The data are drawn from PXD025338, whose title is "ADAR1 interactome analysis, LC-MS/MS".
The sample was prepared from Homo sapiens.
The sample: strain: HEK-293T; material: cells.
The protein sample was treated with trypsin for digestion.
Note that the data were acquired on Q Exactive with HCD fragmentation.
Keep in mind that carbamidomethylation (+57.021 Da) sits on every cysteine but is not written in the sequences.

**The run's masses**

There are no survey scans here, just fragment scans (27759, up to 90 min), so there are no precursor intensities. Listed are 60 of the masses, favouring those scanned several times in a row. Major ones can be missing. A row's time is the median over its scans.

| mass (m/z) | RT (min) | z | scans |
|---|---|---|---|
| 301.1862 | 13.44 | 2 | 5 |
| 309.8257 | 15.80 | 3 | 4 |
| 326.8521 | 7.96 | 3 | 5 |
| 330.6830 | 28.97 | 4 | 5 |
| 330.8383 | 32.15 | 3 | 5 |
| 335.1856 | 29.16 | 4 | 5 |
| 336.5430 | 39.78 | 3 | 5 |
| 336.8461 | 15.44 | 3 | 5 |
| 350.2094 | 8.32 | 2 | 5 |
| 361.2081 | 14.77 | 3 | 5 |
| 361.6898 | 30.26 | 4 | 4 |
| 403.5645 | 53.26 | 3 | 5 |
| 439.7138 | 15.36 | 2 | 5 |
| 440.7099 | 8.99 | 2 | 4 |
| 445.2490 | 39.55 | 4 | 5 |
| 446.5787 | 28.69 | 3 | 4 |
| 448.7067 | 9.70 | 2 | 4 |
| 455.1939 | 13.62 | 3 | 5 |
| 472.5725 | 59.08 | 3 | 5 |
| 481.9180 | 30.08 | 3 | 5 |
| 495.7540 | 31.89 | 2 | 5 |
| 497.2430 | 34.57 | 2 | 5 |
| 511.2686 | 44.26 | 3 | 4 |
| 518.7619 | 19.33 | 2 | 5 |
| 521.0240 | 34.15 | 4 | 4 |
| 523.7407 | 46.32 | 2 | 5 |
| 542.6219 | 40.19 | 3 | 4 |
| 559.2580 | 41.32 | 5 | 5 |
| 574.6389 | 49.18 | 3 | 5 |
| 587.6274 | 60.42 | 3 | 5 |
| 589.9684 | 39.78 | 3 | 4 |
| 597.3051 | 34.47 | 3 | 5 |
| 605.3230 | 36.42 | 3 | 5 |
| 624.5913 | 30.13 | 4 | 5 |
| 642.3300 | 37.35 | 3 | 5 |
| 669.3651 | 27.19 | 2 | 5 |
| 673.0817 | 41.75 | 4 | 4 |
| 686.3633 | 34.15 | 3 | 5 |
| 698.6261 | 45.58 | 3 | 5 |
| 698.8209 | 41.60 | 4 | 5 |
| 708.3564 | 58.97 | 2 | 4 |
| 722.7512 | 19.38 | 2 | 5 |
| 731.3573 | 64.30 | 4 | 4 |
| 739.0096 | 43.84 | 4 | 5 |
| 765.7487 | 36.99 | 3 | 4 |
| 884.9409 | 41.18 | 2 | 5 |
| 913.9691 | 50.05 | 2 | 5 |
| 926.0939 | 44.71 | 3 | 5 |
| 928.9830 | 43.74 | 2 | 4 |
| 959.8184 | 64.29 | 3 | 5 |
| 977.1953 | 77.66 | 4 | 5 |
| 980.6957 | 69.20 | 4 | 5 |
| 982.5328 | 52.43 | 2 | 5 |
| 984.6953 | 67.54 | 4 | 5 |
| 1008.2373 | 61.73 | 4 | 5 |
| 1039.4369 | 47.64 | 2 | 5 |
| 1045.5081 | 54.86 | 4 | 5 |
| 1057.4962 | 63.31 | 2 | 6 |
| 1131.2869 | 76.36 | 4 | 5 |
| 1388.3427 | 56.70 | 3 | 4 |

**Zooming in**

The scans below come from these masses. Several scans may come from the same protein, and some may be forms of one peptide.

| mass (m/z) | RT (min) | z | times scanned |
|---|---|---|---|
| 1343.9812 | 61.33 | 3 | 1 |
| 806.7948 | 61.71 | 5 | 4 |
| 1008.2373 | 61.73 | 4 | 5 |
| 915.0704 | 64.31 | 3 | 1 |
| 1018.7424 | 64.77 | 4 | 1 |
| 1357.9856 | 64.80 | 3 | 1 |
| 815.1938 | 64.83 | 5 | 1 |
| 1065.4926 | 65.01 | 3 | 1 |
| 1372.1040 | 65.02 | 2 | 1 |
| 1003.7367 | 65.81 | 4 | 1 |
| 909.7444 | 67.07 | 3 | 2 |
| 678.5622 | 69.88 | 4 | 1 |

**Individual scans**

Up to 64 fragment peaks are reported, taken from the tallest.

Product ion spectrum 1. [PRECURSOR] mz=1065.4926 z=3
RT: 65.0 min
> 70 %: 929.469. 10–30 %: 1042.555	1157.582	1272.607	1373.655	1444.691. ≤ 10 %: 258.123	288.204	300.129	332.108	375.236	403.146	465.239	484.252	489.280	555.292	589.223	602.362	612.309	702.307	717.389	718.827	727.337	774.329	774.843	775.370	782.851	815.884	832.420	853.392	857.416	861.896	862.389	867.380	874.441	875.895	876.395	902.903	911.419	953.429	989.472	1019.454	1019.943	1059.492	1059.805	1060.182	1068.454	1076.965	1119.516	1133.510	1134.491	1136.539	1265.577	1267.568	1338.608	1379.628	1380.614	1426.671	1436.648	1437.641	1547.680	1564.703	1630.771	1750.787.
Proposed sequence: NGPSKAGYVDFENGQWATDDIPDDLNSIR
Estimated confidence: firm, 99%
From: Double-stranded RNA-specific adenosine deaminase (ADAR, P55265)
Explained peaks: 258.123 -> internal WA; 288.204 -> y2; 300.129 -> internal NGQ; 332.108 -> internal TDD; 375.236 -> y3; 403.146 -> internal ATDD; 465.239 -> y8 2+; 484.252 -> b5; 489.280 -> y4; 555.292 -> b6; 602.362 -> y5; 612.309 -> b7; 717.389 -> y6; 718.827 -> b14 2+; 775.370 -> b8; 782.851 -> b15 2+; 815.884 -> y14 2+; 832.420 -> y7; 857.416 -> b9-NH3; 867.380 -> b16-NH3 2+; 874.441 -> b9; 875.895 -> b16 2+; 876.395 -> b16 2+ isotope; 902.903 -> b17-NH3 2+; 911.419 -> b17 2+; 929.469 -> y8; 953.429 -> b18-NH3 2+; 989.472 -> b10; 1019.454 -> b19 2+; 1042.555 -> y9; 1059.492 -> precursor-H2O 3+; 1068.454 -> b20-NH3 2+; 1076.965 -> b20 2+; 1119.516 -> b11-NH3; 1133.510 -> b21 2+; 1136.539 -> b11; 1157.582 -> y10; 1265.577 -> b12; 1272.607 -> y11; 1373.655 -> y12; 1379.628 -> b13; 1426.671 -> y13-H2O; 1436.648 -> b14; 1437.641 -> b14 isotope; 1444.691 -> y13; 1547.680 -> b15-NH3; 1564.703 -> b15; 1630.771 -> y14; 1750.787 -> b16

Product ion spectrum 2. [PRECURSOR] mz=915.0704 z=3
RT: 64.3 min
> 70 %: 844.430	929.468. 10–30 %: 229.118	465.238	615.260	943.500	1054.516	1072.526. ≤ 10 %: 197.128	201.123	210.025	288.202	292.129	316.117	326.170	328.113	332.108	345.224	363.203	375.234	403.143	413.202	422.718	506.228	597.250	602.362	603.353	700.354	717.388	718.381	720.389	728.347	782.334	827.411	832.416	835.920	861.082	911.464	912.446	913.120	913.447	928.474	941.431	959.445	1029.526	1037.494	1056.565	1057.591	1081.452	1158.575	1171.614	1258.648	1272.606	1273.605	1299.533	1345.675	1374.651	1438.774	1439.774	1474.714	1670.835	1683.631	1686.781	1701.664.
Compared with scan 1, this peptide measures about 451.27 Da lighter. Shared peaks include scan 1's y2, y3, y5, y6, y7, y8, y8 2+ and y11. Moved by the same mass: scan 1's b16 to 1299.533 (b11 here).
Proposed sequence: AGYVDFENGQW(+31.99)ATDDIPDDLNSIR
Estimated confidence: good, 90%
From: Double-stranded RNA-specific adenosine deaminase (ADAR, P55265)
Explained peaks: 288.202 -> y2; 292.129 -> b3; 326.170 -> internal DIP; 328.113 -> internal PDD; 332.108 -> internal TDD; 375.234 -> y3; 403.143 -> internal ATDD; 465.238 -> y8 2+; 506.228 -> b5; 602.362 -> y5; 717.388 -> y6; 782.334 -> b7; 832.416 -> y7; 911.464 -> y8-H2O; 912.446 -> y8-NH3; 929.468 -> y8; 1081.452 -> b10; 1272.606 -> y11; 1273.605 -> y11 isotope; 1299.533 -> b11; 1701.664 -> b15

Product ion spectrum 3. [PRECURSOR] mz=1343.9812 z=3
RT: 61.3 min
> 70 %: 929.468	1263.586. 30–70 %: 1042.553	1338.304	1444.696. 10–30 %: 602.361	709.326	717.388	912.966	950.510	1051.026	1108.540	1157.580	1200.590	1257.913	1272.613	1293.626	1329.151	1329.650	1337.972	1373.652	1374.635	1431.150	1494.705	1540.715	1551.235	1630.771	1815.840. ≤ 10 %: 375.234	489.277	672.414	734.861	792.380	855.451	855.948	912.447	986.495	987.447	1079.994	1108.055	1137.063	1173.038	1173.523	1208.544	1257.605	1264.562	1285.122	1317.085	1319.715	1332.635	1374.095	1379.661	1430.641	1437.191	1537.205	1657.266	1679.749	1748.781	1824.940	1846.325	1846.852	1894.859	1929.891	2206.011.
Compared with scan 1, this peptide measures about 835.47 Da heavier. Recurring here: scan 1's y6, y8, y9, y10, y11, y12, y13 and y14. Moved by the same mass, divided by the ion's charge: scan 1's b5 to 1319.715 (b12 here), b10 to 1824.940 (b17 here), b15 2+ to 1200.590 (b22 2+ here), b16 2+ to 1293.626 (b23 2+ here), b17 2+ to 1329.151 (b24 2+ here).
Proposed sequence: LKPPVHYN(+0.98)GPSKAGYVDFENGQWATDDIPDDLNSIR
Estimated confidence: firm, 98%
From: Double-stranded RNA-specific adenosine deaminase (ADAR, P55265)
Explained peaks: 375.234 -> y3; 489.277 -> y4; 602.361 -> y5; 672.414 -> b6; 709.326 -> internal PPVHYN(+0.98); 717.388 -> y6; 855.451 -> b16 2+; 855.948 -> b16 2+ isotope; 912.447 -> y8-NH3; 912.966 -> b17 2+; 929.468 -> y8; 950.510 -> b8; 986.495 -> b18 2+; 1042.553 -> y9; 1051.026 -> b19 2+; 1108.055 -> b20 2+; 1157.580 -> y10; 1200.590 -> b22 2+; 1263.586 -> y34 3+; 1272.613 -> y11; 1285.122 -> b23-NH3 2+; 1293.626 -> b23 2+; 1319.715 -> b12; 1329.151 -> b24 2+; 1329.650 -> b24 2+ isotope; 1337.972 -> precursor-H2O 3+; 1338.304 -> precursor-NH3 3+; 1373.652 -> y12; 1379.661 -> b25 2+; 1437.191 -> b26 2+; 1444.696 -> y13; 1494.705 -> b27 2+; 1540.715 -> y28 2+; 1551.235 -> b28 2+; 1630.771 -> y14; 1657.266 -> b30 2+; 1679.749 -> y30 2+; 1815.840 -> y16; 1824.940 -> b17; 1846.325 -> y33 2+; 1894.859 -> y34 2+; 1929.891 -> y17; 2206.011 -> y19

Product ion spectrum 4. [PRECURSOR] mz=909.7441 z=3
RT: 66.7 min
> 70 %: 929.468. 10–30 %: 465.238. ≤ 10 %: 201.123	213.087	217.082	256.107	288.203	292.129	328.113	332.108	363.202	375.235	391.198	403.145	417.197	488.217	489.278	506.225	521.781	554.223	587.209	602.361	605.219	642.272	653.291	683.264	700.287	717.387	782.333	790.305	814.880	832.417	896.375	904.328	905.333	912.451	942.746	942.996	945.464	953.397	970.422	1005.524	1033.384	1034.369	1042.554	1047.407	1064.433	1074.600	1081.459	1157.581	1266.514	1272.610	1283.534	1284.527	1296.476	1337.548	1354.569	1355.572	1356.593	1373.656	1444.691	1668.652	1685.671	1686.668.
Relative to scan 2, the neutral mass is about 15.98 Da lighter. Recurring here: that scan's y2, y3, y5, y6, y7, y8, y8 2+ and y11. Shifted by that mass: that scan's b11 to 1283.534, b15 to 1685.671.
Proposed sequence: AGYVDFENGQW(+15.99)ATDDIPDDLNSIR
Estimated confidence: good, 90%
From: Double-stranded RNA-specific adenosine deaminase (ADAR, P55265)
Explained peaks: 201.123 -> internal SI; 213.087 -> internal PD; 217.082 -> internal TD; 288.203 -> y2; 292.129 -> b3; 328.113 -> internal PDD; 332.108 -> internal TDD; 363.202 -> a4; 375.235 -> y3; 391.198 -> b4; 403.145 -> internal ATDD; 465.238 -> y8 2+; 488.217 -> b5-H2O; 489.278 -> y4; 506.225 -> b5; 521.781 -> y9 2+; 602.361 -> y5; 642.272 -> internal PDDLNS; 653.291 -> b6; 717.387 -> y6; 782.333 -> b7; 814.880 -> y14-H2O 2+; 832.417 -> y7; 896.375 -> b8; 912.451 -> y8-NH3; 929.468 -> y8; 953.397 -> b9; 1042.554 -> y9; 1064.433 -> b10-NH3; 1081.459 -> b10; 1157.581 -> y10; 1266.514 -> b11-NH3; 1272.610 -> y11; 1283.534 -> b11; 1284.527 -> b11 isotope; 1337.548 -> b12-NH3; 1354.569 -> b12; 1355.572 -> b12 isotope; 1373.656 -> y12; 1444.691 -> y13; 1668.652 -> b15-NH3; 1685.671 -> b15; 1686.668 -> b15 isotope

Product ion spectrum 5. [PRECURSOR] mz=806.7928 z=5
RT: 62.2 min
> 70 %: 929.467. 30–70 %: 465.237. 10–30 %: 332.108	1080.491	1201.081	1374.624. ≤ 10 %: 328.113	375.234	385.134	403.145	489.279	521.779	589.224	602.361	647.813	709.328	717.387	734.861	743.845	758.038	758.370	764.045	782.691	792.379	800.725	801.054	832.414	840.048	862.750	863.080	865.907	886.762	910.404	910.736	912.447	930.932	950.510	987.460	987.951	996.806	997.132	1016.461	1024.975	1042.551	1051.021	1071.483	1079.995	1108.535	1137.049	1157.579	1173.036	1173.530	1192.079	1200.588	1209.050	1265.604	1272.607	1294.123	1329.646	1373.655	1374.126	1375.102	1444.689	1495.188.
Same neutral mass as scan 3, at another charge. The peaks in common include that scan's y5, y6, y8, y9, y10, y11, y12 and y13.
Proposed sequence: LKPPVHYN(+0.98)GPSKAGYVDFENGQWATDDIPDDLNSIR
Estimated confidence: fair, 75%
Other candidates: something else (speculative, 25%)
From: Double-stranded RNA-specific adenosine deaminase (ADAR, P55265), if the peptide is right
Explained peaks: 328.113 -> internal PDD; 332.108 -> internal TDD; 375.234 -> y3; 403.145 -> internal ATDD; 465.237 -> y8 2+; 489.279 -> y4; 521.779 -> y9 2+; 602.361 -> y5; 709.328 -> internal PPVHYN(+0.98); 717.387 -> y6; 758.038 -> b21 3+; 758.370 -> b21 3+ isotope; 800.725 -> b22 3+; 801.054 -> b22 3+ isotope; 832.414 -> y7; 862.750 -> b23 3+; 863.080 -> b23 3+ isotope; 912.447 -> y8-NH3; 929.467 -> y8; 950.510 -> b8; 996.806 -> b27 3+; 997.132 -> b27 3+ isotope; 1042.551 -> y9; 1051.021 -> b19 2+; 1157.579 -> y10; 1192.079 -> b22-NH3 2+; 1200.588 -> b22 2+; 1201.081 -> b22 2+ isotope; 1272.607 -> y11; 1373.655 -> y12; 1444.689 -> y13

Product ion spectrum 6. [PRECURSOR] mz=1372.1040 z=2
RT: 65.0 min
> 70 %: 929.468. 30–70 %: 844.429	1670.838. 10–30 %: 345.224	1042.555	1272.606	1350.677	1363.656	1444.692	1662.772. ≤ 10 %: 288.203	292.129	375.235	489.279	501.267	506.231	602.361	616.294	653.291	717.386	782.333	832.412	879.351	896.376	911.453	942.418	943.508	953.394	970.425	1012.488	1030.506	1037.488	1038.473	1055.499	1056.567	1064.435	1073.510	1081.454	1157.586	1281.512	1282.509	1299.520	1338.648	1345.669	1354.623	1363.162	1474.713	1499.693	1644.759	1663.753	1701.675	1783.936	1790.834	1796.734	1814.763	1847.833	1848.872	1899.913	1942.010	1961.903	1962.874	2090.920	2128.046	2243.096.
Same neutral mass as scan 2, at another charge. Shared peaks include scan 2's b15, y2, y3, y5, y6, y7, y8 and y11.
Proposed sequence: AGYVDFENGQW(+31.99)ATDDIPDDLNSIR
Estimated confidence: good, 90%
From: Double-stranded RNA-specific adenosine deaminase (ADAR, P55265)
Explained peaks: 288.203 -> y2; 292.129 -> b3; 375.235 -> y3; 489.279 -> y4; 506.231 -> b5; 602.361 -> y5; 653.291 -> b6; 717.386 -> y6; 782.333 -> b7; 832.412 -> y7; 879.351 -> b8-NH3; 896.376 -> b8; 911.453 -> y8-H2O; 929.468 -> y8; 953.394 -> b9; 1042.555 -> y9; 1064.435 -> b10-NH3; 1081.454 -> b10; 1157.586 -> y10; 1272.606 -> y11; 1281.512 -> b11-H2O; 1282.509 -> b11-NH3; 1299.520 -> b11; 1444.692 -> y13; 1644.759 -> y14-H2O; 1662.772 -> y14; 1701.675 -> b15; 1790.834 -> y15; 1796.734 -> b16-H2O; 1814.763 -> b16; 1847.833 -> y16; 1961.903 -> y17; 2090.920 -> y18

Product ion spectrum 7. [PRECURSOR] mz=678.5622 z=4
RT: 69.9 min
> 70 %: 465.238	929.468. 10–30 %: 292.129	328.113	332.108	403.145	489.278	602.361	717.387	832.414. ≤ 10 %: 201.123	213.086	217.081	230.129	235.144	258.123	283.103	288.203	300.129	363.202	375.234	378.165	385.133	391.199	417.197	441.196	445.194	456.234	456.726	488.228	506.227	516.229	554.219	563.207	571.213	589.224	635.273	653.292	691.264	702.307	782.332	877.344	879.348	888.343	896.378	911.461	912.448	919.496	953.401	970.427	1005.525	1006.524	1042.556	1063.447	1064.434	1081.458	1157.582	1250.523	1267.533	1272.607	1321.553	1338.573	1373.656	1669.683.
Compared with scan 4, the neutral mass is about 15.99 Da lighter. Recurring here: that scan's y6, y7, y8, y8 2+, y9, y10, y11 and y12. Moved by the same mass: scan 4's b11 to 1267.533, b12 to 1338.573, b15 to 1669.683.
Proposed sequence: AGYVDFENGQWATDDIPDDLNSIR
Estimated confidence: firm, 99%
From: Double-stranded RNA-specific adenosine deaminase (ADAR, P55265)
Explained peaks: 201.123 -> internal SI; 213.086 -> internal PD; 217.081 -> internal TD; 230.129 -> internal WA-CO; 258.123 -> internal WA; 288.203 -> y2; 292.129 -> b3; 300.129 -> internal NGQ; 328.113 -> internal PDD; 332.108 -> internal TDD; 363.202 -> a4; 375.234 -> y3; 378.165 -> internal YVD; 391.199 -> b4; 403.145 -> internal ATDD; 441.196 -> internal DDIP; 445.194 -> internal TDDI; 456.234 -> y8-H2O 2+; 456.726 -> y8-NH3 2+; 465.238 -> y8 2+; 489.278 -> y4; 506.227 -> b5; 602.361 -> y5; 653.292 -> b6; 717.387 -> y6; 782.332 -> b7; 832.414 -> y7; 879.348 -> b8-NH3; 896.378 -> b8; 911.461 -> y8-H2O; 912.448 -> y8-NH3; 929.468 -> y8; 953.401 -> b9; 1042.556 -> y9; 1063.447 -> b10-H2O; 1064.434 -> b10-NH3; 1081.458 -> b10; 1157.582 -> y10; 1267.533 -> b11; 1272.607 -> y11; 1321.553 -> b12-NH3; 1338.573 -> b12; 1373.656 -> y12; 1669.683 -> b15

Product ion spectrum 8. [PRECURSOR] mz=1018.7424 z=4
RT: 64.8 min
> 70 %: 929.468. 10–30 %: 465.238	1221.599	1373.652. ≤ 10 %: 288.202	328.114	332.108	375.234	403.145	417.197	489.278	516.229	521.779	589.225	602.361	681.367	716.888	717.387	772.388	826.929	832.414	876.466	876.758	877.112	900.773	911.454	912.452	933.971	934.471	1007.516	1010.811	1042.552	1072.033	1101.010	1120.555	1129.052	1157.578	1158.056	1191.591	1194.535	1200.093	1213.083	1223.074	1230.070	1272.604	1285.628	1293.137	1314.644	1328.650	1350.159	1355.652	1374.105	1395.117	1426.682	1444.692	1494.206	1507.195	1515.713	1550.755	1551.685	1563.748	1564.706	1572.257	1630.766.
Relative to scan 3, this peptide measures about 42.02 Da heavier. Shared peaks include scan 3's y6, y8, y9, y10, y11, y12, y13 and y14. Moved by the same mass, divided by the ion's charge: scan 3's b16 2+ to 876.466, b17 2+ to 933.971, b18 2+ to 1007.516, b19 2+ to 1072.033, b20 2+ to 1129.052.
Proposed sequence: LKPPVHYNGPSK(+43.01)AGYVDFENGQWATDDIPDDLNSIR
Estimated confidence: tentative, 50%
Other candidates: LK(+43.01)PPVHYNGPSKAGYVDFENGQWATDDIPDDLNSIR (speculative, 30%); (+43.01)-LKPPVHYNGPSKAGYVDFENGQWATDDIPDDLNSIR (speculative, 5%); something else (speculative, 15%)
From: Double-stranded RNA-specific adenosine deaminase (ADAR, P55265)
Explained peaks under the best match: 288.202 -> y2; 328.114 -> internal PDD; 332.108 -> internal TDD; 375.234 -> y3; 403.145 -> internal ATDD; 465.238 -> y8 2+; 489.278 -> y4; 521.779 -> y9 2+; 602.361 -> y5; 681.367 -> b12 2+; 716.888 -> b13 2+; 717.387 -> y6; 826.929 -> b15 2+; 832.414 -> y7; 876.466 -> b16 2+; 876.758 -> b23 3+; 911.454 -> y8-H2O; 929.468 -> y8; 933.971 -> b17 2+; 934.471 -> b17 2+ isotope; 1007.516 -> b18 2+; 1010.811 -> b27 3+; 1042.552 -> y9; 1072.033 -> b19 2+; 1129.052 -> b20 2+; 1157.578 -> y10; 1213.083 -> b22-NH3 2+; 1221.599 -> b22 2+; 1272.604 -> y11; 1314.644 -> b23 2+; 1350.159 -> b24 2+; 1355.652 -> y12-H2O; 1373.652 -> y12; 1426.682 -> y13-H2O; 1444.692 -> y13; 1507.195 -> b27-NH3 2+; 1515.713 -> b27 2+; 1572.257 -> b28 2+; 1630.766 -> y14

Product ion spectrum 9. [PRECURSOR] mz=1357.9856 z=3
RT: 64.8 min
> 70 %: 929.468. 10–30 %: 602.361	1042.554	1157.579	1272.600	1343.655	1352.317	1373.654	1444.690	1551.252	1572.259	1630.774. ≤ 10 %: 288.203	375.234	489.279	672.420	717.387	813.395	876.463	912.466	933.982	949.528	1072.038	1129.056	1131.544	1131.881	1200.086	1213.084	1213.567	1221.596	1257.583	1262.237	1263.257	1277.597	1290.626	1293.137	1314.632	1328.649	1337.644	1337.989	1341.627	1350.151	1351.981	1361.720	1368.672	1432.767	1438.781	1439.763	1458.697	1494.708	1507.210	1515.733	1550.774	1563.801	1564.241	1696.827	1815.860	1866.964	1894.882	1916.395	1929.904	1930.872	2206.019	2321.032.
Compared with scan 3, the neutral mass is about 42.01 Da heavier. The peaks in common include that scan's y10, y11, y12, y13, y14, y16, y17 and y19. Shifted by that mass, divided by the ion's charge: that scan's b12 to 1361.720, b16 2+ to 876.463, b17 to 1866.964, b17 2+ to 933.982, b19 2+ to 1072.038.
Proposed sequence: LKPPVHYNGPSK(+43.01)AGYVDFENGQWATDDIPDDLNSIR
Estimated confidence: good, 85%
Other candidates: something else (speculative, 15%)
From: Double-stranded RNA-specific adenosine deaminase (ADAR, P55265)
Explained peaks: 288.203 -> y2; 375.234 -> y3; 489.279 -> y4; 602.361 -> y5; 672.420 -> b6; 717.387 -> y6; 876.463 -> b16 2+; 929.468 -> y8; 933.982 -> b17 2+; 949.528 -> b8; 1042.554 -> y9; 1072.038 -> b19 2+; 1129.056 -> b20 2+; 1157.579 -> y10; 1213.084 -> b22-NH3 2+; 1221.596 -> b22 2+; 1272.600 -> y11; 1277.597 -> y34 3+; 1314.632 -> b23 2+; 1341.627 -> b24-NH3 2+; 1350.151 -> b24 2+; 1351.981 -> precursor-H2O 3+; 1352.317 -> precursor-NH3 3+; 1361.720 -> b12; 1373.654 -> y12; 1432.767 -> b13; 1444.690 -> y13; 1507.210 -> b27-NH3 2+; 1572.259 -> b28 2+; 1630.774 -> y14; 1815.860 -> y16; 1866.964 -> b17; 1929.904 -> y17; 2206.019 -> y19; 2321.032 -> y20

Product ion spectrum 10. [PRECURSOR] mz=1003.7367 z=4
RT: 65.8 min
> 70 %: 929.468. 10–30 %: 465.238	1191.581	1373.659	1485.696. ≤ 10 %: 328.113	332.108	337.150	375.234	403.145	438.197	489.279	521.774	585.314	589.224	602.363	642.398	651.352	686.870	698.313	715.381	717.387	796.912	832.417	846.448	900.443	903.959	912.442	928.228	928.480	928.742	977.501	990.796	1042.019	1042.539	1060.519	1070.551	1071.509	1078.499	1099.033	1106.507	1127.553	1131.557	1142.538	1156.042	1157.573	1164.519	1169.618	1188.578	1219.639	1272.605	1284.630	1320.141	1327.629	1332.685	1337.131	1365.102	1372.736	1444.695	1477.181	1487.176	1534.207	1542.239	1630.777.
Relative to scan 3, this peptide measures about 18.00 Da lighter. Shared peaks include that scan's y6, y8, y9, y10, y11, y12, y13 and y14. Moved by the same mass, divided by the ion's charge: scan 3's b16 2+ to 846.448, b17 2+ to 903.959, b18 2+ to 977.501, b19 2+ to 1042.019, b20 2+ to 1099.033.
Proposed sequence: LKPPVHYN(-17.03)GPSKAGYVDFENGQWATDDIPDDLNSIR
Estimated confidence: tentative, 60%
Other candidates: something else (tentative, 40%)
From: Double-stranded RNA-specific adenosine deaminase (ADAR, P55265), if the peptide is right
Explained peaks: 328.113 -> internal PDD; 332.108 -> internal TDD; 375.234 -> y3; 403.145 -> internal ATDD; 465.238 -> y8 2+; 489.279 -> y4; 521.774 -> y9 2+; 602.363 -> y5; 651.352 -> b12 2+; 686.870 -> b13 2+; 715.381 -> b14 2+; 717.387 -> y6; 796.912 -> b15 2+; 832.417 -> y7; 846.448 -> b16 2+; 903.959 -> b17 2+; 912.442 -> y8-NH3; 929.468 -> y8; 977.501 -> b18 2+; 990.796 -> b27 3+; 1042.019 -> b19 2+; 1042.539 -> y9; 1099.033 -> b20 2+; 1127.553 -> b21 2+; 1157.573 -> y10; 1191.581 -> b22 2+; 1272.605 -> y11; 1284.630 -> b23 2+; 1320.141 -> b24 2+; 1372.736 -> b13; 1373.659 -> y12; 1444.695 -> y13; 1477.181 -> b27-NH3 2+; 1485.696 -> b27 2+; 1542.239 -> b28 2+; 1630.777 -> y14

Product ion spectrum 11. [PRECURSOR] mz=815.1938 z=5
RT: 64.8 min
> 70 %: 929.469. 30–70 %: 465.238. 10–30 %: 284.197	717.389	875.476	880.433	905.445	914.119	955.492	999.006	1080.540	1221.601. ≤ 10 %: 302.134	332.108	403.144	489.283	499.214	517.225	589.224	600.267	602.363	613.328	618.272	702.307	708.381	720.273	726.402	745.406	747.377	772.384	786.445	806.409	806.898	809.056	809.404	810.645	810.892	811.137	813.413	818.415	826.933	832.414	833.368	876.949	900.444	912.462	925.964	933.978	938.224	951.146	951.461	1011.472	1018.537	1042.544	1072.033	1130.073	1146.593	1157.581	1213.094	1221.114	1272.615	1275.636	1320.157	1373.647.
Proposed sequence: LKPPVHYNGPSK(+43.01)AGYVDFENGQWATDDIPDDLNSIR
Estimated confidence: speculative, 15%
Other candidates: LK(+43.01)PPVHYNGPSKAGYVDFENGQWATDDIPDDLNSIR (speculative, 10%); (+43.01)-LKPPVHYNGPSKAGYVDFENGQWATDDIPDDLNSIR (speculative, 10%); something else (fair, 65%)
From: Double-stranded RNA-specific adenosine deaminase (ADAR, P55265), if the peptide is right
Explained peaks under the best match: 332.108 -> internal TDD; 403.144 -> internal ATDD; 465.238 -> y8 2+; 489.283 -> y4; 602.363 -> y5; 708.381 -> b13-NH3 2+; 717.389 -> y6; 745.406 -> b14 2+; 818.415 -> b15-NH3 2+; 826.933 -> b15 2+; 832.414 -> y7; 900.444 -> b24 3+; 929.469 -> y8; 933.978 -> b17 2+; 999.006 -> b18-NH3 2+; 1042.544 -> y9; 1072.033 -> b19 2+; 1157.581 -> y10; 1213.094 -> b22-NH3 2+; 1221.601 -> b22 2+; 1272.615 -> y11; 1373.647 -> y12

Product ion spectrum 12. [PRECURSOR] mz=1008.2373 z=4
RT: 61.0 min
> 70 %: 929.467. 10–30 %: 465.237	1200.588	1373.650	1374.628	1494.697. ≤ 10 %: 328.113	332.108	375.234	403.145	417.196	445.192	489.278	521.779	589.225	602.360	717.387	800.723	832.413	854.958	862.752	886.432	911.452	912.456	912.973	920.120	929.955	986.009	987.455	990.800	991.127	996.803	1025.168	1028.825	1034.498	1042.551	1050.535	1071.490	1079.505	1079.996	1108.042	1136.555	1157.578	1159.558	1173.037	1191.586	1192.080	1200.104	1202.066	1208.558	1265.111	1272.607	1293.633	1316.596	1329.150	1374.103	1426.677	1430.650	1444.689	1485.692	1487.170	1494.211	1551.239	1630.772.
The same neutral mass as scan 3, at another charge and at about the same time. A modification may sit on another residue here, which would move the fragments between the two sites. The peaks in common include scan 3's y6, y8, y9, y10, y11, y12, y13 and y14.
Proposed sequence: LKPPVHYNGPSKAGYVDFEN(+0.98)GQWATDDIPDDLNSIR
Estimated confidence: fair, 80%
Other candidates: LKPPVHYN(+0.98)GPSKAGYVDFENGQWATDDIPDDLNSIR (speculative, 5%); something else (speculative, 15%)
From: Double-stranded RNA-specific adenosine deaminase (ADAR, P55265)
Explained peaks under the best match: 328.113 -> internal PDD; 332.108 -> internal TDD; 375.234 -> y3; 403.145 -> internal ATDD; 445.192 -> internal TDDI; 465.237 -> y8 2+; 489.278 -> y4; 521.779 -> y9 2+; 602.360 -> y5; 717.387 -> y6; 800.723 -> b22 3+; 832.413 -> y7; 854.958 -> b16 2+; 862.752 -> b23 3+; 886.432 -> b24 3+; 911.452 -> y8-H2O; 920.120 -> b25 3+; 929.467 -> y8; 986.009 -> b18 2+; 996.803 -> b27 3+; 1034.498 -> b28 3+; 1042.551 -> y9; 1050.535 -> b19 2+; 1108.042 -> b20 2+; 1136.555 -> b21 2+; 1157.578 -> y10; 1191.586 -> b22-H2O 2+; 1192.080 -> b22-NH3 2+; 1200.588 -> b22 2+; 1272.607 -> y11; 1293.633 -> b23 2+; 1329.150 -> b24 2+; 1373.650 -> y12; 1426.677 -> y13-H2O; 1444.689 -> y13; 1485.692 -> b27-H2O 2+; 1494.697 -> b27 2+; 1551.239 -> b28 2+; 1630.772 -> y14

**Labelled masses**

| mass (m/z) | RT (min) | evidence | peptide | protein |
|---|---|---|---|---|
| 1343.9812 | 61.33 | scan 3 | LKPPVHYN(+0.98)GPSKAGYVDFENGQWATDDIPDDLNSIR | ADAR |
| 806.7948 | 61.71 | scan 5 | LKPPVHYN(+0.98)GPSKAGYVDFENGQWATDDIPDDLNSIR (uncertain) | ADAR, if the peptide is right |
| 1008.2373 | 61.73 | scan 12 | LKPPVHYNGPSKAGYVDFEN(+0.98)GQWATDDIPDDLNSIR (site uncertain) | ADAR |
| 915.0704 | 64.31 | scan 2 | AGYVDFENGQW(+31.99)ATDDIPDDLNSIR | ADAR |
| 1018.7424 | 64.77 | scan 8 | LKPPVHYNGPSK(+43.01)AGYVDFENGQWATDDIPDDLNSIR (site uncertain) | ADAR |
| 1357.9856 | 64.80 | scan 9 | LKPPVHYNGPSK(+43.01)AGYVDFENGQWATDDIPDDLNSIR | ADAR |
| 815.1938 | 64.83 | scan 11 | LKPPVHYNGPSK(+43.01)AGYVDFENGQWATDDIPDDLNSIR (only a guess) | ADAR, if the peptide is right |
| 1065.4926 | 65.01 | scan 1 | NGPSKAGYVDFENGQWATDDIPDDLNSIR | ADAR |
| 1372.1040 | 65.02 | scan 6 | AGYVDFENGQW(+31.99)ATDDIPDDLNSIR | ADAR |
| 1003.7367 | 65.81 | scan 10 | LKPPVHYN(-17.03)GPSKAGYVDFENGQWATDDIPDDLNSIR (uncertain) | ADAR, if the peptide is right |
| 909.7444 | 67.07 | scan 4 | AGYVDFENGQW(+15.99)ATDDIPDDLNSIR | ADAR |
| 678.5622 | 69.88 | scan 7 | AGYVDFENGQWATDDIPDDLNSIR | ADAR |

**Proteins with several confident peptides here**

- Scans 1, 2, 3, 4, 6, 7, 8, 9 and 12: 3 peptides of Double-stranded RNA-specific adenosine deaminase (ADAR, P55265). These scans cover residues 432-467 of its 1226 residues. Scans 5, 10 and 11 may belong here too.